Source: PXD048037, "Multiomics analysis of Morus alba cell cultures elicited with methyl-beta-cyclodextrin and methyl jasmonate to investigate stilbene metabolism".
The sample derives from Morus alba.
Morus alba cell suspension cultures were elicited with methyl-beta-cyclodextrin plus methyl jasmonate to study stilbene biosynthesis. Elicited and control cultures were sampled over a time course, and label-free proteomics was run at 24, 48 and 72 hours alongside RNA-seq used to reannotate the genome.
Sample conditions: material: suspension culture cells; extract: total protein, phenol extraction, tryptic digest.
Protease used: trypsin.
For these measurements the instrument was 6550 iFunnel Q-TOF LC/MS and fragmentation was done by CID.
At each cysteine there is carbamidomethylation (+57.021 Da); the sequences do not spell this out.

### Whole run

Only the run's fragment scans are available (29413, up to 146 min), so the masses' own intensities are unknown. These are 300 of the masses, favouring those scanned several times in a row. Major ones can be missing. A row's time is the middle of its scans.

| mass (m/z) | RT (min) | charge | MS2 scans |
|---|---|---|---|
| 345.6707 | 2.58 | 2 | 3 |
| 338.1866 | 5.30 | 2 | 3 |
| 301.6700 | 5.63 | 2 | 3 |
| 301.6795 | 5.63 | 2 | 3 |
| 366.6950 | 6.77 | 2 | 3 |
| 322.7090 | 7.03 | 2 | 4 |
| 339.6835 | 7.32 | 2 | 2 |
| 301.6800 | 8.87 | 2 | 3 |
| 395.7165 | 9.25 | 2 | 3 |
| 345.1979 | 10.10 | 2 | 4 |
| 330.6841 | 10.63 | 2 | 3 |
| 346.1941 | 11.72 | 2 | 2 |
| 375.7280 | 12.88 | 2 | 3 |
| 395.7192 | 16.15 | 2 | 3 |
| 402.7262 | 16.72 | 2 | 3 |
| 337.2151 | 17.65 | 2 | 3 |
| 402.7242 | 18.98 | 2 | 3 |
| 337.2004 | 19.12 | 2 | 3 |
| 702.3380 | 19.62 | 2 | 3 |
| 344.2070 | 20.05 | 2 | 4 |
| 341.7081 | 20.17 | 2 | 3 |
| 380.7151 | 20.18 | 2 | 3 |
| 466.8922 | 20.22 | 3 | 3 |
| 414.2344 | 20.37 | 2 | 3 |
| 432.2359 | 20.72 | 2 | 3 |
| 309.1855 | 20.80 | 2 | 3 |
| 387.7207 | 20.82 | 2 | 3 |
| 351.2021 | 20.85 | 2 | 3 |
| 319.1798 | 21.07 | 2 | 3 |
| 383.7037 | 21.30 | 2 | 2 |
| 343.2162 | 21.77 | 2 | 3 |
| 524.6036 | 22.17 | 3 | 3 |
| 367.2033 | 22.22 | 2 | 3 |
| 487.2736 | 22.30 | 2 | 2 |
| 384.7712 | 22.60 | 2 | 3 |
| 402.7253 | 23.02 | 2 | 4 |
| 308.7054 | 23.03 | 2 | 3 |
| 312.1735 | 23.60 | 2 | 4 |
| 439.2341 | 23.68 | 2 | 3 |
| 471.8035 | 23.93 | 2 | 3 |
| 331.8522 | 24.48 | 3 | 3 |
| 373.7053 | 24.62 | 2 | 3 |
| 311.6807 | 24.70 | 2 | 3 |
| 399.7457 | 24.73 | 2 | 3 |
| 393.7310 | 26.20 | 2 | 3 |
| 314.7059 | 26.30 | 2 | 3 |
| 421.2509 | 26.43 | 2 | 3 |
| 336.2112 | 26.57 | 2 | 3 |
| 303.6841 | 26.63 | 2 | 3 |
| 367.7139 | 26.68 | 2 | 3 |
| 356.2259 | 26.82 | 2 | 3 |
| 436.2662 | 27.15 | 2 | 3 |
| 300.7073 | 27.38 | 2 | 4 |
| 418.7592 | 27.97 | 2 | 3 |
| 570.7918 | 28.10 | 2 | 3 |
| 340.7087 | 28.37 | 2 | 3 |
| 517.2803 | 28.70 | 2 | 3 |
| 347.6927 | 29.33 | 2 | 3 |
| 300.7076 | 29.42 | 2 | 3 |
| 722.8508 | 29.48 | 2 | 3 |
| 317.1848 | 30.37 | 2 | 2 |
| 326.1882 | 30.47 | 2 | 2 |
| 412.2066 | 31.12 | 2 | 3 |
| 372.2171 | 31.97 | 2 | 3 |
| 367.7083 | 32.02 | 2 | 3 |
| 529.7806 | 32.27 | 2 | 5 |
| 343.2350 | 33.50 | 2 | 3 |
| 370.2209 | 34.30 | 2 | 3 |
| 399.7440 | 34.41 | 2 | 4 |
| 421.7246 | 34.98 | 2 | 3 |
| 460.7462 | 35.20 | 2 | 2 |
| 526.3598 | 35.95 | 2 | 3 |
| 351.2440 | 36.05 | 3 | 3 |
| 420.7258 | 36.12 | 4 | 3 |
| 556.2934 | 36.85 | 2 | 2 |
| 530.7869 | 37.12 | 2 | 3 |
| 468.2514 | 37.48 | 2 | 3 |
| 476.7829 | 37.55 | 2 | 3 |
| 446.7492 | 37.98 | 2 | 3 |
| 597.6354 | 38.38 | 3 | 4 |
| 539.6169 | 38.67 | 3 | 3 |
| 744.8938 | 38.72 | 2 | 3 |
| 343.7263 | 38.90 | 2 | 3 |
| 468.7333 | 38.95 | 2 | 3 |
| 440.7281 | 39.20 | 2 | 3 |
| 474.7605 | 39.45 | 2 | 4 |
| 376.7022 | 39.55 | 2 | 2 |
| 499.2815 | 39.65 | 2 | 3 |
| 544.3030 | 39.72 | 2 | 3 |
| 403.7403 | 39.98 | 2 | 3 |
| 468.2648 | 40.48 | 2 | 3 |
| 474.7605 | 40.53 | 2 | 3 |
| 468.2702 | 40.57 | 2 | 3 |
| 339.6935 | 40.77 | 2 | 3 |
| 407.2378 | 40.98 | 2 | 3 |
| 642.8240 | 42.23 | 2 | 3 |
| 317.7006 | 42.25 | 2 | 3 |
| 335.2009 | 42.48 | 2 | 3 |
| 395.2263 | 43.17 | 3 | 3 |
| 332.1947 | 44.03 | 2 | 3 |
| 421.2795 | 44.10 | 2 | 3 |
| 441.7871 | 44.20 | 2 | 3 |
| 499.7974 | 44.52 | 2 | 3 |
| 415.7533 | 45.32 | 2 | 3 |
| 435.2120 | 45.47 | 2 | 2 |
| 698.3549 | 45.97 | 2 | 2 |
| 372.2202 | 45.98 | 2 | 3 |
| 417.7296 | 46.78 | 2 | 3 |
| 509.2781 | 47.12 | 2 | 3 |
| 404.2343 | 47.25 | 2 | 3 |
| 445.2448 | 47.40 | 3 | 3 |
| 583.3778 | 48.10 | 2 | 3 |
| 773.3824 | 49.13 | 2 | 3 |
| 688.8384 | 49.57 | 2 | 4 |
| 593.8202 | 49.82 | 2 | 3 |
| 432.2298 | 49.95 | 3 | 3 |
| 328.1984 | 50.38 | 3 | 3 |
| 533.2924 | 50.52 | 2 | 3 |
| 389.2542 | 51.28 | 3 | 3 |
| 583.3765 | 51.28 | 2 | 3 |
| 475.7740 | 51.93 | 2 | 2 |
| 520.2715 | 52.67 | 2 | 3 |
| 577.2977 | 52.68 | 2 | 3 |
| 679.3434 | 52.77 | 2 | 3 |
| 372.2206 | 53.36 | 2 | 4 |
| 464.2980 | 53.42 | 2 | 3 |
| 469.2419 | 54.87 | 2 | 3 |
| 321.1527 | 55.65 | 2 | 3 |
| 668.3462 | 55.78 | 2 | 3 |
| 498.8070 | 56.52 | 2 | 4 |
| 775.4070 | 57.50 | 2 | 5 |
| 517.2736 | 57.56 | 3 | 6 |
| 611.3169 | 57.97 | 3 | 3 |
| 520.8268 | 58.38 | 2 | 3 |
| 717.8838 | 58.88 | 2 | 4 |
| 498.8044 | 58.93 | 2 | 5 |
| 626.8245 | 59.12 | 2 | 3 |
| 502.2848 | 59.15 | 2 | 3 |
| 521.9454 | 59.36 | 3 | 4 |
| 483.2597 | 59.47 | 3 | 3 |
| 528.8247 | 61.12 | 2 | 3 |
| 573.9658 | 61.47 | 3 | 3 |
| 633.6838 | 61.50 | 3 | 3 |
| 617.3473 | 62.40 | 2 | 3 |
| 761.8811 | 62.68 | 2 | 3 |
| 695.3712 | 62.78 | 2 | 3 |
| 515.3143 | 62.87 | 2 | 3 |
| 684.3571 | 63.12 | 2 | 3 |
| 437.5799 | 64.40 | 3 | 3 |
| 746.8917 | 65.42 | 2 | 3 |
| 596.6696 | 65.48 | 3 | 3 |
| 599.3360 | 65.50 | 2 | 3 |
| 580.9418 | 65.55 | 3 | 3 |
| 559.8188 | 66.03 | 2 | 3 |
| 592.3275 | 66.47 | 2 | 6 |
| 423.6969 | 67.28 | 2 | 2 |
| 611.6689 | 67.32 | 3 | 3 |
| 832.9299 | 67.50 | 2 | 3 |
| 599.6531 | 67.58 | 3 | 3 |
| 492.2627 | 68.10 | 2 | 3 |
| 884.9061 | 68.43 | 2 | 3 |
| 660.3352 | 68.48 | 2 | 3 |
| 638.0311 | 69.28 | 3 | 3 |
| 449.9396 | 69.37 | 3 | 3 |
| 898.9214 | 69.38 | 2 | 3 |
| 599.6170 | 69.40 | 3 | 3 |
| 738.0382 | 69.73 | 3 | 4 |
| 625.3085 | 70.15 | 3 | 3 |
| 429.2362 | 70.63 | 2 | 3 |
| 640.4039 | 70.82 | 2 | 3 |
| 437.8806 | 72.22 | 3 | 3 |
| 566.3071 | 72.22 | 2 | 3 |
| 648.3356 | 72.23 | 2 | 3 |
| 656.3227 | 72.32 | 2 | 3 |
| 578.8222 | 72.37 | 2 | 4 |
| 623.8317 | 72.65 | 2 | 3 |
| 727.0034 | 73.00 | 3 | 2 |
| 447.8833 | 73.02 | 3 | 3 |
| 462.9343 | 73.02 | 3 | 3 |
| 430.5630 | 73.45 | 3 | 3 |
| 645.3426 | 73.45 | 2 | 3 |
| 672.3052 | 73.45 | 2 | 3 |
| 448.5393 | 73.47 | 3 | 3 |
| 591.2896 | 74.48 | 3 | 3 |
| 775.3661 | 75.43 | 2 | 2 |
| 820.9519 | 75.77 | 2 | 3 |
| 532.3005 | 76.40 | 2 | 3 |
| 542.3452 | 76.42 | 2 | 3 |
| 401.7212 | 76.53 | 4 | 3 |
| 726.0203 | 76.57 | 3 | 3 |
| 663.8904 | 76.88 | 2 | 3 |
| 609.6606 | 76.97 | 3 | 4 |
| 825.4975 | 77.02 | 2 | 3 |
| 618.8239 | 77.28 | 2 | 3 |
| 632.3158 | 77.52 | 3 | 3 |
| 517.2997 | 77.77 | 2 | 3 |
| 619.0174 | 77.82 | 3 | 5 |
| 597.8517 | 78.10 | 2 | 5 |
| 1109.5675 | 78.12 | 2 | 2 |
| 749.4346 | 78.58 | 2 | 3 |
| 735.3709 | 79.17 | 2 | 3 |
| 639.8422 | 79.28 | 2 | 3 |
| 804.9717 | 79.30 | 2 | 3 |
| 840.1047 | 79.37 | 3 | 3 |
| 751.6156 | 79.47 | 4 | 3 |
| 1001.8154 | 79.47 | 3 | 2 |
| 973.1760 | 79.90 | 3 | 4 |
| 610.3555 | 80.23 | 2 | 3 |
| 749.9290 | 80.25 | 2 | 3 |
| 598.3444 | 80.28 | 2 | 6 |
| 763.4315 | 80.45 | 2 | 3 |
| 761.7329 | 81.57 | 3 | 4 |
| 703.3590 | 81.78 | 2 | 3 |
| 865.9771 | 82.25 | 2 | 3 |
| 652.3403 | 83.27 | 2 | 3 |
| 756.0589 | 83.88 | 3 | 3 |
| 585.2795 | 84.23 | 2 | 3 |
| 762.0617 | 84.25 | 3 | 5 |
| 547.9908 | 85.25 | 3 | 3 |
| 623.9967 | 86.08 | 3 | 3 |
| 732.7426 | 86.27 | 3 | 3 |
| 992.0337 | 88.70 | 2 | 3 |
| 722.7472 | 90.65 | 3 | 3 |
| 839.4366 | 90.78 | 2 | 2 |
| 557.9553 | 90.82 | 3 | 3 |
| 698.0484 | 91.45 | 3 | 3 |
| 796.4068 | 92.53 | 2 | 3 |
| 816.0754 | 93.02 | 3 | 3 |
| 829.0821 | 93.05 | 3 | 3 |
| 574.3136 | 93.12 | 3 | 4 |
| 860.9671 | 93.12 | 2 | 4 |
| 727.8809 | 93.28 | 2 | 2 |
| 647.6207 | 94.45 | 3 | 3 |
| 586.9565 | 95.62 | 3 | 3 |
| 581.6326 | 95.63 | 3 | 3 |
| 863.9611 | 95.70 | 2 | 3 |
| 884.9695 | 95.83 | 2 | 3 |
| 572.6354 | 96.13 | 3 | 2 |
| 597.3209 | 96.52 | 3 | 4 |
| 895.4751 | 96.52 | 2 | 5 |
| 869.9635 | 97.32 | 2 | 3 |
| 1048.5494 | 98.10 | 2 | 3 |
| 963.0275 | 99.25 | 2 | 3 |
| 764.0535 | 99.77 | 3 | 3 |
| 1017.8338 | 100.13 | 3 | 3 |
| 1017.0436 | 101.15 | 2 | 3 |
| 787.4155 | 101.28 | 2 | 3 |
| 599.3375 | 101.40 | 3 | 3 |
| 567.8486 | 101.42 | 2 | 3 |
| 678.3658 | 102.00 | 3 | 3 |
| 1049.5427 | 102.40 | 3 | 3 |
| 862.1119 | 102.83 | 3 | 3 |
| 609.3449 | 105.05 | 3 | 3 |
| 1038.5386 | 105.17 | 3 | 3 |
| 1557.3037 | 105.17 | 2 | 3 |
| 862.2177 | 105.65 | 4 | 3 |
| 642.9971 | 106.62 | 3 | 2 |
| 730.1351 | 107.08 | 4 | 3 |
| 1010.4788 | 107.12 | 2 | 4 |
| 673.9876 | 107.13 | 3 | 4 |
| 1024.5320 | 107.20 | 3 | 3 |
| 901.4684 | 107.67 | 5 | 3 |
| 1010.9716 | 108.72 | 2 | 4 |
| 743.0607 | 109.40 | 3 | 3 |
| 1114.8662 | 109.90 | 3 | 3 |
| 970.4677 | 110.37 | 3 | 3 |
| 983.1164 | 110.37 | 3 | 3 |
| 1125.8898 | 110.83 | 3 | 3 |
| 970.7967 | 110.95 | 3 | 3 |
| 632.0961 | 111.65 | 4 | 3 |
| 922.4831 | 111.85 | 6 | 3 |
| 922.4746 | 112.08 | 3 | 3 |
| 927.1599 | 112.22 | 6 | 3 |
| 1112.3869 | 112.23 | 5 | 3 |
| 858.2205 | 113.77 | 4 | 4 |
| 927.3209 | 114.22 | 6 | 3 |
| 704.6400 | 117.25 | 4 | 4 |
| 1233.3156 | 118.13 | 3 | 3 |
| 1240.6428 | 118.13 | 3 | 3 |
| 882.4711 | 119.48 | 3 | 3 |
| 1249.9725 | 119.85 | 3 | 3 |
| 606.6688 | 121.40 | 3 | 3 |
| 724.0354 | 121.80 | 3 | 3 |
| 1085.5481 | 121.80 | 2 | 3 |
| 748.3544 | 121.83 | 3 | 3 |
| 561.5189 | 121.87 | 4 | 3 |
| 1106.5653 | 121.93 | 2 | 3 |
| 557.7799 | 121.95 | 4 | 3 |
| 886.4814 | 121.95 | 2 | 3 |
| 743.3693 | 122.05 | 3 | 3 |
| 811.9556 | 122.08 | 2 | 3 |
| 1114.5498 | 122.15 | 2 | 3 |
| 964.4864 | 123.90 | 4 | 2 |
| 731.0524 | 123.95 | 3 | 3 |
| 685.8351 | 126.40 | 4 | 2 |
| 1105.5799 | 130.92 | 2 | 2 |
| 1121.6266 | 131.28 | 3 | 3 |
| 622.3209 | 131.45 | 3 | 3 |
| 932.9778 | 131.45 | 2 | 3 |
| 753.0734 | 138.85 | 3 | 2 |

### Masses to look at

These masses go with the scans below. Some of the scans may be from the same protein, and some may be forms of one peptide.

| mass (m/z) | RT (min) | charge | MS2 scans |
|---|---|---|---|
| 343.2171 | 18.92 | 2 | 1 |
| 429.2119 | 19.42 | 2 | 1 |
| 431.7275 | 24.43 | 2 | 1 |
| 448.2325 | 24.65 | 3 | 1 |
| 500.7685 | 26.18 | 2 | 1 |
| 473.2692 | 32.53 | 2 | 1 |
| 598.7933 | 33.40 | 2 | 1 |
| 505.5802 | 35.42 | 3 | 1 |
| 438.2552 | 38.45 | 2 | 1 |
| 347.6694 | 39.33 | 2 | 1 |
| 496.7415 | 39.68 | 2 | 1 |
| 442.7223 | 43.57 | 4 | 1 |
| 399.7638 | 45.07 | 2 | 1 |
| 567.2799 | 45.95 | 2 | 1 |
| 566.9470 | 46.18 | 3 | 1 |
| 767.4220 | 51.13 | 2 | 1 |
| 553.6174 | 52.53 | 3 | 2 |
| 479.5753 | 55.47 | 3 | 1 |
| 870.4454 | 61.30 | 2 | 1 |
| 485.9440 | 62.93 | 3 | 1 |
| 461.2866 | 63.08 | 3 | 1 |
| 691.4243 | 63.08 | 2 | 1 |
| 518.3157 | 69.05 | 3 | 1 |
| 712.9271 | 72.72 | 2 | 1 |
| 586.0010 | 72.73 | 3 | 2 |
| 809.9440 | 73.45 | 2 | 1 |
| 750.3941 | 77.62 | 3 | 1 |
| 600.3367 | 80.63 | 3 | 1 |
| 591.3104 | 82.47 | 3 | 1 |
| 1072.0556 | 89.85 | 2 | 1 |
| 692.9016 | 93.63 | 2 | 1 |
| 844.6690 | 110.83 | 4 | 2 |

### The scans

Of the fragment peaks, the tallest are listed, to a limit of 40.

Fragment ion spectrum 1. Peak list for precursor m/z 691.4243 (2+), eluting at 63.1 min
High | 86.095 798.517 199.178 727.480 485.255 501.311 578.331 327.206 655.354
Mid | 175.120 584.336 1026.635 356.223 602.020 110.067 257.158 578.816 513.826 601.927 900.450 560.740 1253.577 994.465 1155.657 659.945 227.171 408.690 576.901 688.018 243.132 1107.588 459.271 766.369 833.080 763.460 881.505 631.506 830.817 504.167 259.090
Best match: ILEEVALIPTKR
Probability correct: 99%
Lower-ranked matches: nothing close
Source protein: 40S ribosomal protein S17-4 (L484_027227, W9S189, Morus notabilis)
What each peak is: 86.095 imm L/I, 175.120 y1, 199.178 a2, 243.132 internal-LE, 259.090 internal-EE, 356.223 b3, 485.255 b4, 501.311 y4, 513.826 y9²⁺, 578.331 y10²⁺, 584.336 b5, 655.354 b6, 727.480 y6, 798.517 y7, 1026.635 y9, 1155.657 y10

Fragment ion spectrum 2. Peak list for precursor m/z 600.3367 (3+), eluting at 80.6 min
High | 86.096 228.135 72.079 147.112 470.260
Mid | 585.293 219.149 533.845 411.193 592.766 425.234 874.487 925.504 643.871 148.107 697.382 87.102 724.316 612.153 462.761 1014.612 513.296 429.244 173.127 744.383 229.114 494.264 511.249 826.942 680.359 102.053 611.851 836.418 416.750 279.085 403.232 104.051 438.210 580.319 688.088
Best match: no confident match

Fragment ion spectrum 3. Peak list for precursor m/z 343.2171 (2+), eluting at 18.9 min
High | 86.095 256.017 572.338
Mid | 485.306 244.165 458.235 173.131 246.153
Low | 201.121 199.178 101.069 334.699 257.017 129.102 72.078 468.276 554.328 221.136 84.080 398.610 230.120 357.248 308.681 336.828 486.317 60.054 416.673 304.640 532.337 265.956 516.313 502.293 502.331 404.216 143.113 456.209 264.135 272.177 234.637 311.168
Best match: unidentified

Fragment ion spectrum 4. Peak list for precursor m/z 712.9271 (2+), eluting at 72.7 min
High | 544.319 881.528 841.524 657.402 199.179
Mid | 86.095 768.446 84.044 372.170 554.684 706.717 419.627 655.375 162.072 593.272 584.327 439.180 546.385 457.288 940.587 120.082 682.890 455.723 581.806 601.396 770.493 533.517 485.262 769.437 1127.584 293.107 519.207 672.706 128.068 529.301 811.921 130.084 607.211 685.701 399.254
Best match: ILEEVALIPTK(carb)R
Probability correct: 40%
Lower-ranked matches: nothing close
Source protein: 40S ribosomal protein S17-4 (L484_027227, W9S189, Morus notabilis), if the peptide is right
What each peak is: 84.044 imm E-H2O, 86.095 imm L/I, 199.179 a2, 485.262 b4, 544.319 y4, 584.327 b5, 655.375 b6, 657.402 y5, 768.446 b7, 770.493 y6, 841.524 y7, 881.528 b8, 940.587 y8

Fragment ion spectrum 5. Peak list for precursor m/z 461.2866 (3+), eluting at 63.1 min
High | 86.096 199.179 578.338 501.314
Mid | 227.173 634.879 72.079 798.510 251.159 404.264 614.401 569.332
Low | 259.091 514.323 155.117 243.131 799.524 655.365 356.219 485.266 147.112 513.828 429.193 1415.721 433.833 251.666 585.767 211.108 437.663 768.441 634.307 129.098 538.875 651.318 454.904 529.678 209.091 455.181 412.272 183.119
Same neutral mass as scan 1, at another charge and at about the same time. Shared peaks include that scan's b3, b4, b6, y4, y7, y9²⁺ and y10²⁺.
Best match: ILEEVALIPTKR
Probability correct: 99%
Lower-ranked matches: nothing close
Source protein: 40S ribosomal protein S17-4 (L484_027227, W9S189, Morus notabilis)
What each peak is: 72.079 imm V, 86.096 imm L/I, 199.179 a2, 227.173 b2, 251.159 y4²⁺, 259.091 internal-EE, 356.219 b3, 404.264 y3, 485.266 b4, 501.314 y4, 513.828 y9²⁺, 569.332 y10-H2O²⁺, 578.338 y10²⁺, 614.401 y5, 634.879 y11²⁺, 655.365 b6, 768.441 b7, 798.510 y7

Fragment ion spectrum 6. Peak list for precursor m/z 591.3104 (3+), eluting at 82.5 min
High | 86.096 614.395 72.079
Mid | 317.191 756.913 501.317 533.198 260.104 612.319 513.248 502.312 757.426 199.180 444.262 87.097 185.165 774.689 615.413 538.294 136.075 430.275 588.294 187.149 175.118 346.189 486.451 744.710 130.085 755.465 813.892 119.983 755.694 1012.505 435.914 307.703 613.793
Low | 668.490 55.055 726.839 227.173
Best match: VCPGVVSCADILAIAAR
Probability correct: 99%
Lower-ranked matches: nothing close
Source protein: Peroxidase (L484_002213, W9QCN8, Morus notabilis)
What each peak is: 72.079 imm V, 86.096 imm L/I, 175.118 y1, 199.180 internal-IL-CO, 227.173 internal-IL, 260.104 b2, 307.703 y6²⁺, 317.191 y3, 430.275 y4, 501.317 y5, 513.248 b5, 612.319 b6, 614.395 y6, 756.913 y15²⁺

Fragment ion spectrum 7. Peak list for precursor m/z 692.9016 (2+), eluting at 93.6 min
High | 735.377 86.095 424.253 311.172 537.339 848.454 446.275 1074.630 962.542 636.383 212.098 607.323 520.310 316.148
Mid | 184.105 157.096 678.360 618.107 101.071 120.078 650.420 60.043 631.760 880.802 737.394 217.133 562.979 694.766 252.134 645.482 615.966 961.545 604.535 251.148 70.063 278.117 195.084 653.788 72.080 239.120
Best match: NPVIILGAGLFDR
Probability correct: 99%
Lower-ranked matches: nothing close
Source protein: NADH dehydrogenase [ubiquinone] iron-sulfur protein 1 (L484_004948, W9RU22, Morus notabilis)
What each peak is: 70.063 imm P, 72.080 imm V, 86.095 imm L/I, 120.078 imm F, 184.105 a2, 311.172 b3, 424.253 b4, 520.310 b5-NH3, 537.339 b5, 607.323 y5, 650.420 b6, 678.360 y6, 735.377 y7, 848.454 y8, 961.545 y9, 1074.630 y10

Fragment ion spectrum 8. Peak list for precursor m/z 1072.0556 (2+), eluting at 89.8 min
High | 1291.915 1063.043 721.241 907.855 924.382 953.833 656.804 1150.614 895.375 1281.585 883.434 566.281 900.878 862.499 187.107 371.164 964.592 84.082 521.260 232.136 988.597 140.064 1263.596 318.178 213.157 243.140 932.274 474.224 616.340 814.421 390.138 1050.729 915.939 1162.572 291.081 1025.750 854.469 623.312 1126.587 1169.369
Best match: VITDHGEEITADVVLFATGR
Probability correct: 60%
Lower-ranked matches: nothing close
Source protein: Glutathione reductase (GR, A0A6G8IU05, Morus alba), if the peptide is right
What each peak is: 213.157 b2, 232.136 y2, 566.281 b5, 623.312 b6, 862.499 y8, 1063.043 precursor-H2O²⁺, 1263.596 b12-H2O, 1281.585 b12

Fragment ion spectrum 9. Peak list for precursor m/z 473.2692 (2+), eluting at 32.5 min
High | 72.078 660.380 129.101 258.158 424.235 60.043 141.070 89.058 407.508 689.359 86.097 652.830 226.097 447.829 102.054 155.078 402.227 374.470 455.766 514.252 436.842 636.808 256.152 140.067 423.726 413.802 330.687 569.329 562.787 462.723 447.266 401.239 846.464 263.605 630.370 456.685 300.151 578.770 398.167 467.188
Best match: VWNVTK(carb)R
Probability correct: 80%
Lower-ranked matches: nothing close
Source protein: 60S ribosomal protein L21-2 (L484_007317, W9RQ16, Morus notabilis), if the peptide is right
What each peak is: 72.078 imm V, 258.158 a2, 330.687 y5²⁺, 423.726 y6²⁺, 447.266 y3, 660.380 y5, 846.464 y6

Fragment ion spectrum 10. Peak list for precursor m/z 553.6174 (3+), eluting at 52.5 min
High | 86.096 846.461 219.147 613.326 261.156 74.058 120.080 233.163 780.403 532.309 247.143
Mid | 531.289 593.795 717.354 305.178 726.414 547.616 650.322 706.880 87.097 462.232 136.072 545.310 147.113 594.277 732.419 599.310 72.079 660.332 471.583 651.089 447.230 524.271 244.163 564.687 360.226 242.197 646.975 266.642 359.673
Best match: RIDVELTDGELENR
Probability correct: 90%
Lower-ranked matches: nothing close
Source protein: dihydroxy-acid dehydratase (L484_017928, W9R9B5, Morus notabilis)
What each peak is: 72.079 imm V, 86.096 imm L/I, 242.197 a2, 531.289 y4, 547.616 precursor-H2O³⁺, 613.326 b5, 660.332 y5, 717.354 y6, 726.414 b6

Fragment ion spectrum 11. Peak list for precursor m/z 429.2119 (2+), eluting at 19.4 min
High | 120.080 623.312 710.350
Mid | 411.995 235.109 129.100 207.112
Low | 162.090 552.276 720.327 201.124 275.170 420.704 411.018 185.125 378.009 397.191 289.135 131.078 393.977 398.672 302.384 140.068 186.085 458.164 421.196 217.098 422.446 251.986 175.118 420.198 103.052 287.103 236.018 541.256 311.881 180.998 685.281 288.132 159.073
Best match: FSANYGAK
Probability correct: 98%
Lower-ranked matches: nothing close
Source protein: Glutathione reductase (GR, A0A6G8IU05, Morus alba)
What each peak is: 120.080 imm F, 186.085 internal-AN, 201.124 y2-NH3, 207.112 a2, 217.098 b2-H2O, 235.109 b2, 275.170 y3, 288.132 b3-H2O, 420.198 precursor-H2O²⁺, 420.704 precursor-NH3²⁺, 552.276 y5, 623.312 y6, 710.350 y7

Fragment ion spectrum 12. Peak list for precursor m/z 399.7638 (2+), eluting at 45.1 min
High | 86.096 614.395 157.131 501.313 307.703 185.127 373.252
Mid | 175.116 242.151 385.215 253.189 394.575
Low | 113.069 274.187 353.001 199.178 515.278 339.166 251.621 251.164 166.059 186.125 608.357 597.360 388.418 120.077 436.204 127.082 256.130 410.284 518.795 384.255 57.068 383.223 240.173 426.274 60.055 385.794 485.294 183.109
Best match: ALIQVVR
Probability correct: 98%
Lower-ranked matches: nothing close
Source protein: ABC transporter B family member 29 (L484_019140, W9QUA0, Morus notabilis)
What each peak is: 86.096 imm L/I, 157.131 a2, 175.116 y1, 185.127 b2, 242.151 internal-IQ, 251.164 y4²⁺, 274.187 y2, 307.703 y5²⁺, 373.252 y3, 426.274 b4, 501.313 y4, 614.395 y5

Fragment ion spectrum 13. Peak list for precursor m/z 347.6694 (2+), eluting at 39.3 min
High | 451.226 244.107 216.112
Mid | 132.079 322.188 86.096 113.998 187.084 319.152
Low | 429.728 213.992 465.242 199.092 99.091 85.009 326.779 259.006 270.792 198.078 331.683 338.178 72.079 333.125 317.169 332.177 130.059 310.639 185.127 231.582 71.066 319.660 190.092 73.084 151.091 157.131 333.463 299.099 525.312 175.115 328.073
Best match: no reliable match

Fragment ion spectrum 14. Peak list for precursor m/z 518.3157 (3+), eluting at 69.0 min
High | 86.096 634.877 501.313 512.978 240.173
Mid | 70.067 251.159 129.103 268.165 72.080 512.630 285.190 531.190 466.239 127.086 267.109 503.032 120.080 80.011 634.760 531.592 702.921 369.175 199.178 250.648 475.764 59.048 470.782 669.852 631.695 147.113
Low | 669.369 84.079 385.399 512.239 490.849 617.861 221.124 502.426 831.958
Best match: unknown

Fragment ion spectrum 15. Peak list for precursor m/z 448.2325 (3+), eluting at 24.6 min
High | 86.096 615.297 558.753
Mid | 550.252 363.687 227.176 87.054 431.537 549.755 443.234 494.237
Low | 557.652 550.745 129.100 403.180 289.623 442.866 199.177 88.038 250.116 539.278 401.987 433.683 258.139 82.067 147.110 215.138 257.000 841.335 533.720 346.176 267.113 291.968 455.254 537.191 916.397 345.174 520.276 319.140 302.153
Best match: ILEGQQHNFEK
Probability correct: 90%
Lower-ranked matches: nothing close
Source protein: U5 small nuclear ribonucleoprotein 40 kDa protein (L484_000197, W9SFC3, Morus notabilis)
What each peak is: 86.096 imm L/I, 87.054 imm N, 199.177 a2, 227.176 b2, 494.237 y8²⁺, 549.755 y9-H2O²⁺, 550.252 y9-NH3²⁺, 558.753 y9²⁺, 615.297 y10²⁺

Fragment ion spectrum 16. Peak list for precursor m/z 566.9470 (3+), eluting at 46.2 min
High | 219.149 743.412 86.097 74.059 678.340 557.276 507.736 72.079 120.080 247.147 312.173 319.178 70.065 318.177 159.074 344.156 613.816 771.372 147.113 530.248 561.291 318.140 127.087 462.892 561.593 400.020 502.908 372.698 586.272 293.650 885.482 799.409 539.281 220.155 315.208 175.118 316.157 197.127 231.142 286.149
Best match: TGGQELVGGLDCTVHR
Probability correct: 99%
Lower-ranked matches: nothing close
Source protein: glutaminase (L484_007670, W9RH61, Morus notabilis)
What each peak is: 72.079 imm V, 74.059 a1, 86.097 imm L/I, 159.074 b2, 175.118 y1, 312.173 y2, 316.157 a4, 344.156 b4, 507.736 y9²⁺, 557.276 y10²⁺, 586.272 b6, 613.816 y11²⁺, 678.340 y12²⁺, 799.409 b9

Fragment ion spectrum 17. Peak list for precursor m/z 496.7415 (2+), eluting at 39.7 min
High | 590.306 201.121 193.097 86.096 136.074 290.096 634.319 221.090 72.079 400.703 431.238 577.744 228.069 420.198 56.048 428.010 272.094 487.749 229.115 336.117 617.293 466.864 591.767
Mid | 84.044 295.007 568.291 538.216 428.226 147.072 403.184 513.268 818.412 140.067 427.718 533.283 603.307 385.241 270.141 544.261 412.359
Best match: SSDLGLGGMR
Probability correct: 90%
Lower-ranked matches: nothing close
Source protein: Putative protease Do-like 14 (L484_006670, W9RQ48, Morus notabilis)
What each peak is: 86.096 imm L/I, 290.096 b3, 400.703 y8-H2O²⁺, 403.184 b4, 420.198 y4, 533.283 y5, 590.306 y6, 818.412 y8

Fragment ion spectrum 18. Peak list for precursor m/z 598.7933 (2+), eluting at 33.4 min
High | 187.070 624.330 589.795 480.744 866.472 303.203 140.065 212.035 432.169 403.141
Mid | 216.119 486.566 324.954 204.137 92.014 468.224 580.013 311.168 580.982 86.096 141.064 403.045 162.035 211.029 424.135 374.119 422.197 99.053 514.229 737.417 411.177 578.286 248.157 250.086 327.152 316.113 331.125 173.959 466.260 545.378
Best match: GSGEEIGTYVGK
Probability correct: 99%
Lower-ranked matches: nothing close
Source protein: NADH dehydrogenase [ubiquinone] iron-sulfur protein 1 (L484_004948, W9RU22, Morus notabilis)
What each peak is: 86.096 imm L/I, 204.137 y2, 303.203 y3, 316.113 internal-GEE, 331.125 b4, 466.260 y4, 589.795 precursor-H2O²⁺, 624.330 y6, 737.417 y7, 866.472 y8

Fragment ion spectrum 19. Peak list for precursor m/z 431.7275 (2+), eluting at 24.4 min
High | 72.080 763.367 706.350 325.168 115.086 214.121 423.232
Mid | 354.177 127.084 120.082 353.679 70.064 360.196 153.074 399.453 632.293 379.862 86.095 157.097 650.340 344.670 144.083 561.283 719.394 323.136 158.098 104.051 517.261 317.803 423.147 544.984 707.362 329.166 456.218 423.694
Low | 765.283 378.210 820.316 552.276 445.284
Best match: VGGPETFR
Probability correct: 99%
Lower-ranked matches: nothing close
Source protein: glutaminase (L484_007670, W9RH61, Morus notabilis)
What each peak is: 70.064 imm P, 72.080 imm V, 120.082 imm F, 157.097 b2, 214.121 b3, 325.168 y5²⁺, 344.670 y6-H2O²⁺, 353.679 y6²⁺, 423.232 y3, 552.276 y4, 706.350 y6, 763.367 y7

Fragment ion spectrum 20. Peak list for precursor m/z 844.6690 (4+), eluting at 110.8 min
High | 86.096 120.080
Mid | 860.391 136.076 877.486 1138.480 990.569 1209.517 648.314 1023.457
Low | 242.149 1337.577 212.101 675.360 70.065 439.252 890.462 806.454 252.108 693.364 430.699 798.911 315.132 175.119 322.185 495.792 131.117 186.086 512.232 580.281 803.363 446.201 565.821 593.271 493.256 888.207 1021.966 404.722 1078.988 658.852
Best match: no confident match

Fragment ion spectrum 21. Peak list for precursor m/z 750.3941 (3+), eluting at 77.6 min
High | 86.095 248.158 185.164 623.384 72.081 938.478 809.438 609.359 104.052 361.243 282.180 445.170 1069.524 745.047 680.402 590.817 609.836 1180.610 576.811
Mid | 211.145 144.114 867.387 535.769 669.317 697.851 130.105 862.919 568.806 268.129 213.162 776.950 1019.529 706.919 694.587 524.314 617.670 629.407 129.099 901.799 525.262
Best match: NKPLAVIGGGDSAMEEATFLTK
Probability correct: 90%
Lower-ranked matches: nothing close
Source protein: Thioredoxin reductase 2 (L484_007054, W9RKP0, Morus notabilis)
What each peak is: 72.081 imm V, 86.095 imm L/I, 104.052 imm M, 211.145 internal-PL, 248.158 y2, 282.180 internal-PLA, 361.243 y3, 524.314 b5, 590.817 b13²⁺, 609.359 y5, 623.384 b6, 680.402 y6, 809.438 y7, 862.919 b18-NH3²⁺, 938.478 y8, 1069.524 y9, 1180.610 b13

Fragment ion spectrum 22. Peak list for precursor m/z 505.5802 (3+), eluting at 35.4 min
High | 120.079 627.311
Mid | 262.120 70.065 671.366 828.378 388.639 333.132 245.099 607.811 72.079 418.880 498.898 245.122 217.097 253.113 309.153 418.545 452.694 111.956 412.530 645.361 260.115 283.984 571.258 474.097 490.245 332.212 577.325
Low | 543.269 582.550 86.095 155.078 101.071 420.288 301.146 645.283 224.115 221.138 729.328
Best match: FNPAGTVVASGSHDR
Probability correct: 90%
Lower-ranked matches: nothing close
Source protein: U5 small nuclear ribonucleoprotein 40 kDa protein (L484_000197, W9SFC3, Morus notabilis)
What each peak is: 70.065 imm P, 72.079 imm V, 120.079 imm F, 262.120 b2, 418.545 y13³⁺, 418.880 y13³⁺ M+1, 543.269 y11²⁺, 571.258 y5, 627.311 y13²⁺, 729.328 y7

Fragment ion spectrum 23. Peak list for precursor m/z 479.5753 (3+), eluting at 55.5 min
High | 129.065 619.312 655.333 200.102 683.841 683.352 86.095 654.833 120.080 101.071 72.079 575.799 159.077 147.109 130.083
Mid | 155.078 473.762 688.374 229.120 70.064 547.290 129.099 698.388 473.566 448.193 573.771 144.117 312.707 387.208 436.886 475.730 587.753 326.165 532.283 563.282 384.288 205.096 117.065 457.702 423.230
Best match: AGASGFTFHVEVSK
Probability correct: 99%
Lower-ranked matches: nothing close
Source protein: Ribulose-phosphate 3-epimerase (L484_017617, W9SGF0, Morus notabilis)
What each peak is: 72.079 imm V, 101.071 a2, 120.080 imm F, 129.065 b2, 159.077 internal-AS, 200.102 b3, 205.096 internal-GF, 229.120 internal-VE, 423.230 y7²⁺, 473.566 precursor-H2O³⁺, 473.762 y8²⁺, 547.290 y9²⁺, 575.799 y10²⁺, 619.312 y11²⁺, 654.833 y12²⁺, 655.333 y12²⁺ M+1, 683.352 y13²⁺, 698.388 y6

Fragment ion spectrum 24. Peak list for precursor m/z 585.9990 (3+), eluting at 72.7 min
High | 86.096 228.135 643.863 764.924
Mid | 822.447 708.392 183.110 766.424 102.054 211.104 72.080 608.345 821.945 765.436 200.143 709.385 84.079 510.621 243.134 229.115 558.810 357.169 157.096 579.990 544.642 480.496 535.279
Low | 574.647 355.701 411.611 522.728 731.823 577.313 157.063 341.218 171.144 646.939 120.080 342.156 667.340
Best match: LNLEAVGVELDKTGAVK
Probability correct: 90%
Lower-ranked matches: nothing close
Source protein: Glutathione reductase (GR, A0A6G8IU05, Morus alba)
What each peak is: 72.080 imm V, 84.079 imm K-NH3, 86.096 imm L/I, 102.054 imm E, 157.096 internal-VG, 211.104 b2-NH3, 228.135 b2, 229.115 internal-VE, 341.218 b3, 558.810 y11²⁺, 579.990 precursor-H2O³⁺, 608.345 y12²⁺, 643.863 y13²⁺, 708.392 y14²⁺, 764.924 y15²⁺, 821.945 y16²⁺, 822.447 y16²⁺ M+1

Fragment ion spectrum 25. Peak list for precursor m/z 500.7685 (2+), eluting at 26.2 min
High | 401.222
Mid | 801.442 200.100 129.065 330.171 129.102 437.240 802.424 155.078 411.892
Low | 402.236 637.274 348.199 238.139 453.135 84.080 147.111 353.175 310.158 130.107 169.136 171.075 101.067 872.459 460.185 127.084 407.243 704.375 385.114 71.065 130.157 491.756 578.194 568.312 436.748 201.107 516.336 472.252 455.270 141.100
Best match: AGAPVDETIK
Probability correct: 90%
Lower-ranked matches: nothing close
Source protein: 6-phosphogluconate dehydrogenase, decarboxylating (L484_009662, W9RDY0, Morus notabilis)
What each peak is: 84.080 imm K-NH3, 129.065 b2, 129.102 y1-H2O, 147.111 y1, 200.100 b3, 401.222 y7²⁺, 436.748 y8²⁺, 491.756 precursor-H2O²⁺, 704.375 y6, 801.442 y7, 872.459 y8

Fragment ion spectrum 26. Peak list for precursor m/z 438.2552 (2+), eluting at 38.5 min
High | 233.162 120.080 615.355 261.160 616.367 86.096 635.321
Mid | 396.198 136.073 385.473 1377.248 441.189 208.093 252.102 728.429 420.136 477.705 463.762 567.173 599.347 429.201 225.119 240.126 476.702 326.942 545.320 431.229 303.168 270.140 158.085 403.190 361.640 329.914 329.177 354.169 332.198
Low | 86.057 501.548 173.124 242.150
Best match: FLAIQQR
Probability correct: 90%
Lower-ranked matches: nothing close
Source protein: Uncharacterized protein (L484_020251, W9RMN5, Morus notabilis)
What each peak is: 86.096 imm L/I, 120.080 imm F, 233.162 a2, 242.150 internal-IQ, 261.160 b2, 332.198 b3, 431.229 y3, 615.355 y5, 728.429 y6

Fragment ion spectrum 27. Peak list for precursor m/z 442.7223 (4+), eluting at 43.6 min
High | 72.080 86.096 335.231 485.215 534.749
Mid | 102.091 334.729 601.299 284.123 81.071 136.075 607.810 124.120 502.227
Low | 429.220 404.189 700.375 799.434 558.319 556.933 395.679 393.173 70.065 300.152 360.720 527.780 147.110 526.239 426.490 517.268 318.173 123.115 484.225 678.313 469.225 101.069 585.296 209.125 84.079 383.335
Best match: VPADAFVVYQGHHGDR
Probability correct: 90%
Lower-ranked matches: nothing close
Source protein: NADH dehydrogenase [ubiquinone] iron-sulfur protein 1 (L484_004948, W9RU22, Morus notabilis)
What each peak is: 70.065 imm P, 72.080 imm V, 101.069 imm Q, 136.075 imm Y, 284.123 internal-PAD, 484.225 y4, 485.215 y8²⁺, 502.227 internal-PADAF, 526.239 y9-NH3²⁺, 534.749 y9²⁺, 556.933 y15³⁺, 601.299 b6, 678.313 y6, 700.375 b7, 799.434 b8

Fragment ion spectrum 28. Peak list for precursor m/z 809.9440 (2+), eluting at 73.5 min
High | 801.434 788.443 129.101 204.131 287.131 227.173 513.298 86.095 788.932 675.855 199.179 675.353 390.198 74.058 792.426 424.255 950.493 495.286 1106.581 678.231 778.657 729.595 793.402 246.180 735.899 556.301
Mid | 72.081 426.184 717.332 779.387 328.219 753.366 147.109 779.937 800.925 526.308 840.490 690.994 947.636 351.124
Best match: LLTNAGVK(carb)LFEGEGK
Probability correct: 90%
Lower-ranked matches: nothing close
Source protein: Glutathione reductase (GR, A0A6G8IU05, Morus alba)
What each peak is: 72.081 imm V, 74.058 imm T, 86.095 imm L/I, 129.101 y1-H2O, 147.109 y1, 199.179 a2, 204.131 y2, 227.173 b2, 287.131 internal-TNA, 328.219 b3, 390.198 y4, 424.255 b4-H2O, 495.286 b5-H2O, 513.298 b5, 779.387 y7, 800.925 precursor-H2O²⁺, 801.434 precursor-NH3²⁺, 840.490 b8, 950.493 y8, 1106.581 y10

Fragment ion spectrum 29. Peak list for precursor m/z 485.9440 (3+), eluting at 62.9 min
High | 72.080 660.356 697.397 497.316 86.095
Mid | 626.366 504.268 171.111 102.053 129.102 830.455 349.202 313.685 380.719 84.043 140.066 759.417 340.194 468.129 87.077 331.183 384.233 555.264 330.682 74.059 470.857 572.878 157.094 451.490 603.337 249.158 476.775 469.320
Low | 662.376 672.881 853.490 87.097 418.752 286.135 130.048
Best match: RLNLEAVGVELDK
Probability correct: 99%
Lower-ranked matches: nothing close
Source protein: Glutathione reductase (GR, A0A6G8IU05, Morus alba)
What each peak is: 72.080 imm V, 74.059 y1²⁺, 84.043 imm E-H2O, 86.095 imm L/I, 87.097 imm L/I M+1, 102.053 imm E, 129.102 y1-H2O, 171.111 internal-AV, 249.158 b4²⁺, 313.685 b5²⁺, 330.682 y6²⁺, 340.194 b6-H2O²⁺, 349.202 b6²⁺, 384.233 b3, 469.320 a4, 476.775 b9²⁺, 497.316 b4, 504.268 y4, 603.337 y5, 626.366 b5, 660.356 y6, 697.397 b6, 759.417 y7, 830.455 y8, 853.490 b8

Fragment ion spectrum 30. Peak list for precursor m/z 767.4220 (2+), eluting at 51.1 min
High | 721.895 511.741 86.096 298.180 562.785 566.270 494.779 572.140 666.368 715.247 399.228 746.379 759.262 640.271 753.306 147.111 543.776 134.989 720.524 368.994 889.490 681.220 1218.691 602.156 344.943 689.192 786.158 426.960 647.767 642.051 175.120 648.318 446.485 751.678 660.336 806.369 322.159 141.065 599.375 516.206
Best match: TTITEVIKTEDGVK
Probability correct: 90%
Lower-ranked matches: nothing close
Source protein: Glutathione reductase (GR, A0A6G8IU05, Morus alba)
What each peak is: 86.096 imm L/I, 147.111 y1, 494.779 y9²⁺, 648.318 y6, 666.368 y12²⁺, 889.490 y8

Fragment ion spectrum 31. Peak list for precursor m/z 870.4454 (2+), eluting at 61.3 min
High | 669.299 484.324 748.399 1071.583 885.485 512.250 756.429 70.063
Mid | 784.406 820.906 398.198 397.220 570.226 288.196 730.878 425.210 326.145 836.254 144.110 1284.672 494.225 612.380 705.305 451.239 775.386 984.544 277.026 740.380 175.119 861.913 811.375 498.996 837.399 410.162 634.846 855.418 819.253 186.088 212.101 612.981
Best match: (ac)-MAPNNVSVEGSQPVIR
Probability correct: 99%
Lower-ranked matches: nothing close
Source protein: Stilbene synthase 10 (STS10, A0A1B2LQT6, Morus notabilis)
What each peak is: 70.063 imm P, 175.119 y1, 212.101 internal-PN, 326.145 internal-PNN, 484.324 y4, 570.226 b5, 612.380 y5, 669.299 b6, 748.399 y14²⁺, 756.429 y7, 837.399 b8-H2O, 855.418 b8, 861.913 precursor-NH3²⁺, 885.485 y8, 984.544 y9, 1071.583 y10, 1284.672 y12

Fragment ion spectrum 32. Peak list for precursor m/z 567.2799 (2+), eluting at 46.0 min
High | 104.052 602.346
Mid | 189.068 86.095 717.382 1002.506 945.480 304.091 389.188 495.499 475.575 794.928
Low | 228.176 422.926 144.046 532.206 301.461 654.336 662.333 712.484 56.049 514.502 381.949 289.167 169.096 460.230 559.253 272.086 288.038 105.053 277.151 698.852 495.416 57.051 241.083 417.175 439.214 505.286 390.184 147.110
Best match: MGDIDPLTGSK
Probability correct: 99%
Lower-ranked matches: nothing close
Source protein: Peroxidase (L484_002213, W9QCN8, Morus notabilis)
What each peak is: 86.095 imm L/I, 104.052 imm M, 147.110 y1, 189.068 b2, 304.091 b3, 417.175 b4, 505.286 y5, 532.206 b5, 602.346 y6, 717.382 y7, 945.480 y9, 1002.506 y10

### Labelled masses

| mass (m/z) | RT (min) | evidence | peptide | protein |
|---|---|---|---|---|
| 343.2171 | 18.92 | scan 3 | not assigned | - |
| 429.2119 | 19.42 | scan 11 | FSANYGAK | Glutathione reductase (A0A6G8IU05) |
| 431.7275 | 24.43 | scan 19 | VGGPETFR | glutaminase (W9RH61) |
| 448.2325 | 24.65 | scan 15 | ILEGQQHNFEK | U5 small nuclear ribonucleoprotein 40 kDa protein (W9SFC3) |
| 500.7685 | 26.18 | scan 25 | AGAPVDETIK | 6-phosphogluconate dehydrogenase, decarboxylating (W9RDY0) |
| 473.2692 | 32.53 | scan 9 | VWNVTK(carb)R (uncertain) | 60S ribosomal protein L21-2 (W9RQ16), if the peptide is right |
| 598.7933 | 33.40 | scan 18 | GSGEEIGTYVGK | NADH dehydrogenase [ubiquinone] iron-sulfur protein 1 (W9RU22) |
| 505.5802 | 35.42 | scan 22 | FNPAGTVVASGSHDR | U5 small nuclear ribonucleoprotein 40 kDa protein (W9SFC3) |
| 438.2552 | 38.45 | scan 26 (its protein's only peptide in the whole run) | FLAIQQR | Uncharacterized protein (W9RMN5) (rests on one peptide) |
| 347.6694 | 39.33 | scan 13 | not assigned | - |
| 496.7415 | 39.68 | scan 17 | SSDLGLGGMR | Putative protease Do-like 14 (W9RQ48) |
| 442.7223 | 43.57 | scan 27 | VPADAFVVYQGHHGDR | NADH dehydrogenase [ubiquinone] iron-sulfur protein 1 (W9RU22) |
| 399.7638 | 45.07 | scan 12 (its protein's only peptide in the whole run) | ALIQVVR | ABC transporter B family member 29 (W9QUA0) (rests on one peptide) |
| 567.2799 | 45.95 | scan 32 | MGDIDPLTGSK | Peroxidase (W9QCN8) |
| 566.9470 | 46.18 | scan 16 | TGGQELVGGLDCTVHR | glutaminase (W9RH61) |
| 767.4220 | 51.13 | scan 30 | TTITEVIKTEDGVK | Glutathione reductase (A0A6G8IU05) |
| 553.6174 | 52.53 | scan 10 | RIDVELTDGELENR | dihydroxy-acid dehydratase (W9R9B5) |
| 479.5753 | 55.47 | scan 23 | AGASGFTFHVEVSK | Ribulose-phosphate 3-epimerase (W9SGF0) |
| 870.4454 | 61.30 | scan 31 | (ac)-MAPNNVSVEGSQPVIR | STS10 |
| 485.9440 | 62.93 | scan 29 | RLNLEAVGVELDK | Glutathione reductase (A0A6G8IU05) |
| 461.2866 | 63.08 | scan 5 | ILEEVALIPTKR | 40S ribosomal protein S17-4 (W9S189) |
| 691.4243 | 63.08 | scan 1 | ILEEVALIPTKR | 40S ribosomal protein S17-4 (W9S189) |
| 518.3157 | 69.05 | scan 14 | not assigned | - |
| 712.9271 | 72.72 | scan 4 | ILEEVALIPTK(carb)R (only a guess) | 40S ribosomal protein S17-4 (W9S189), if the peptide is right |
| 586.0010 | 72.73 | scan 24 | LNLEAVGVELDKTGAVK | Glutathione reductase (A0A6G8IU05) |
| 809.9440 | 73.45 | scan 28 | LLTNAGVK(carb)LFEGEGK | Glutathione reductase (A0A6G8IU05) |
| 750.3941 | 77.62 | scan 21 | NKPLAVIGGGDSAMEEATFLTK | Thioredoxin reductase 2 (W9RKP0) |
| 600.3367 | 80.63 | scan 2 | not assigned | - |
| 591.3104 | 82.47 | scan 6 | VCPGVVSCADILAIAAR | Peroxidase (W9QCN8) |
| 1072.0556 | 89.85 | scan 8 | VITDHGEEITADVVLFATGR (uncertain) | Glutathione reductase (A0A6G8IU05), if the peptide is right |
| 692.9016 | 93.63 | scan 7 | NPVIILGAGLFDR | NADH dehydrogenase [ubiquinone] iron-sulfur protein 1 (W9RU22) |
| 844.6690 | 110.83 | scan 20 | not assigned | - |

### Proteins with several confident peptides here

- Scans 6 and 32: 2 peptides of Peroxidase (L484_002213, W9QCN8, Morus notabilis). These scans cover residues 119-135 and 305-315 of its 326 residues.
- Scans 7, 18 and 27: 3 peptides of NADH dehydrogenase [ubiquinone] iron-sulfur protein 1 (L484_004948, W9RU22, Morus notabilis). These scans cover residues 247-258, 515-527 and 598-613 of its 749 residues.
- Scans 11, 24, 28, 29 and 30: 5 peptides of Glutathione reductase (GR, A0A6G8IU05, Morus alba). These scans cover residues 40-47, 130-144, 262-275 and 301-318 of its 496 residues. Scan 8 may belong here too.
- Scans 15 and 22: 2 peptides of U5 small nuclear ribonucleoprotein 40 kDa protein (L484_000197, W9SFC3, Morus notabilis). These scans cover residues 63-77 and 265-275 of its 345 residues.
- Scans 16 and 19: 2 peptides of glutaminase (L484_007670, W9RH61, Morus notabilis). These scans cover residues 94-109 and 132-139 of its 251 residues.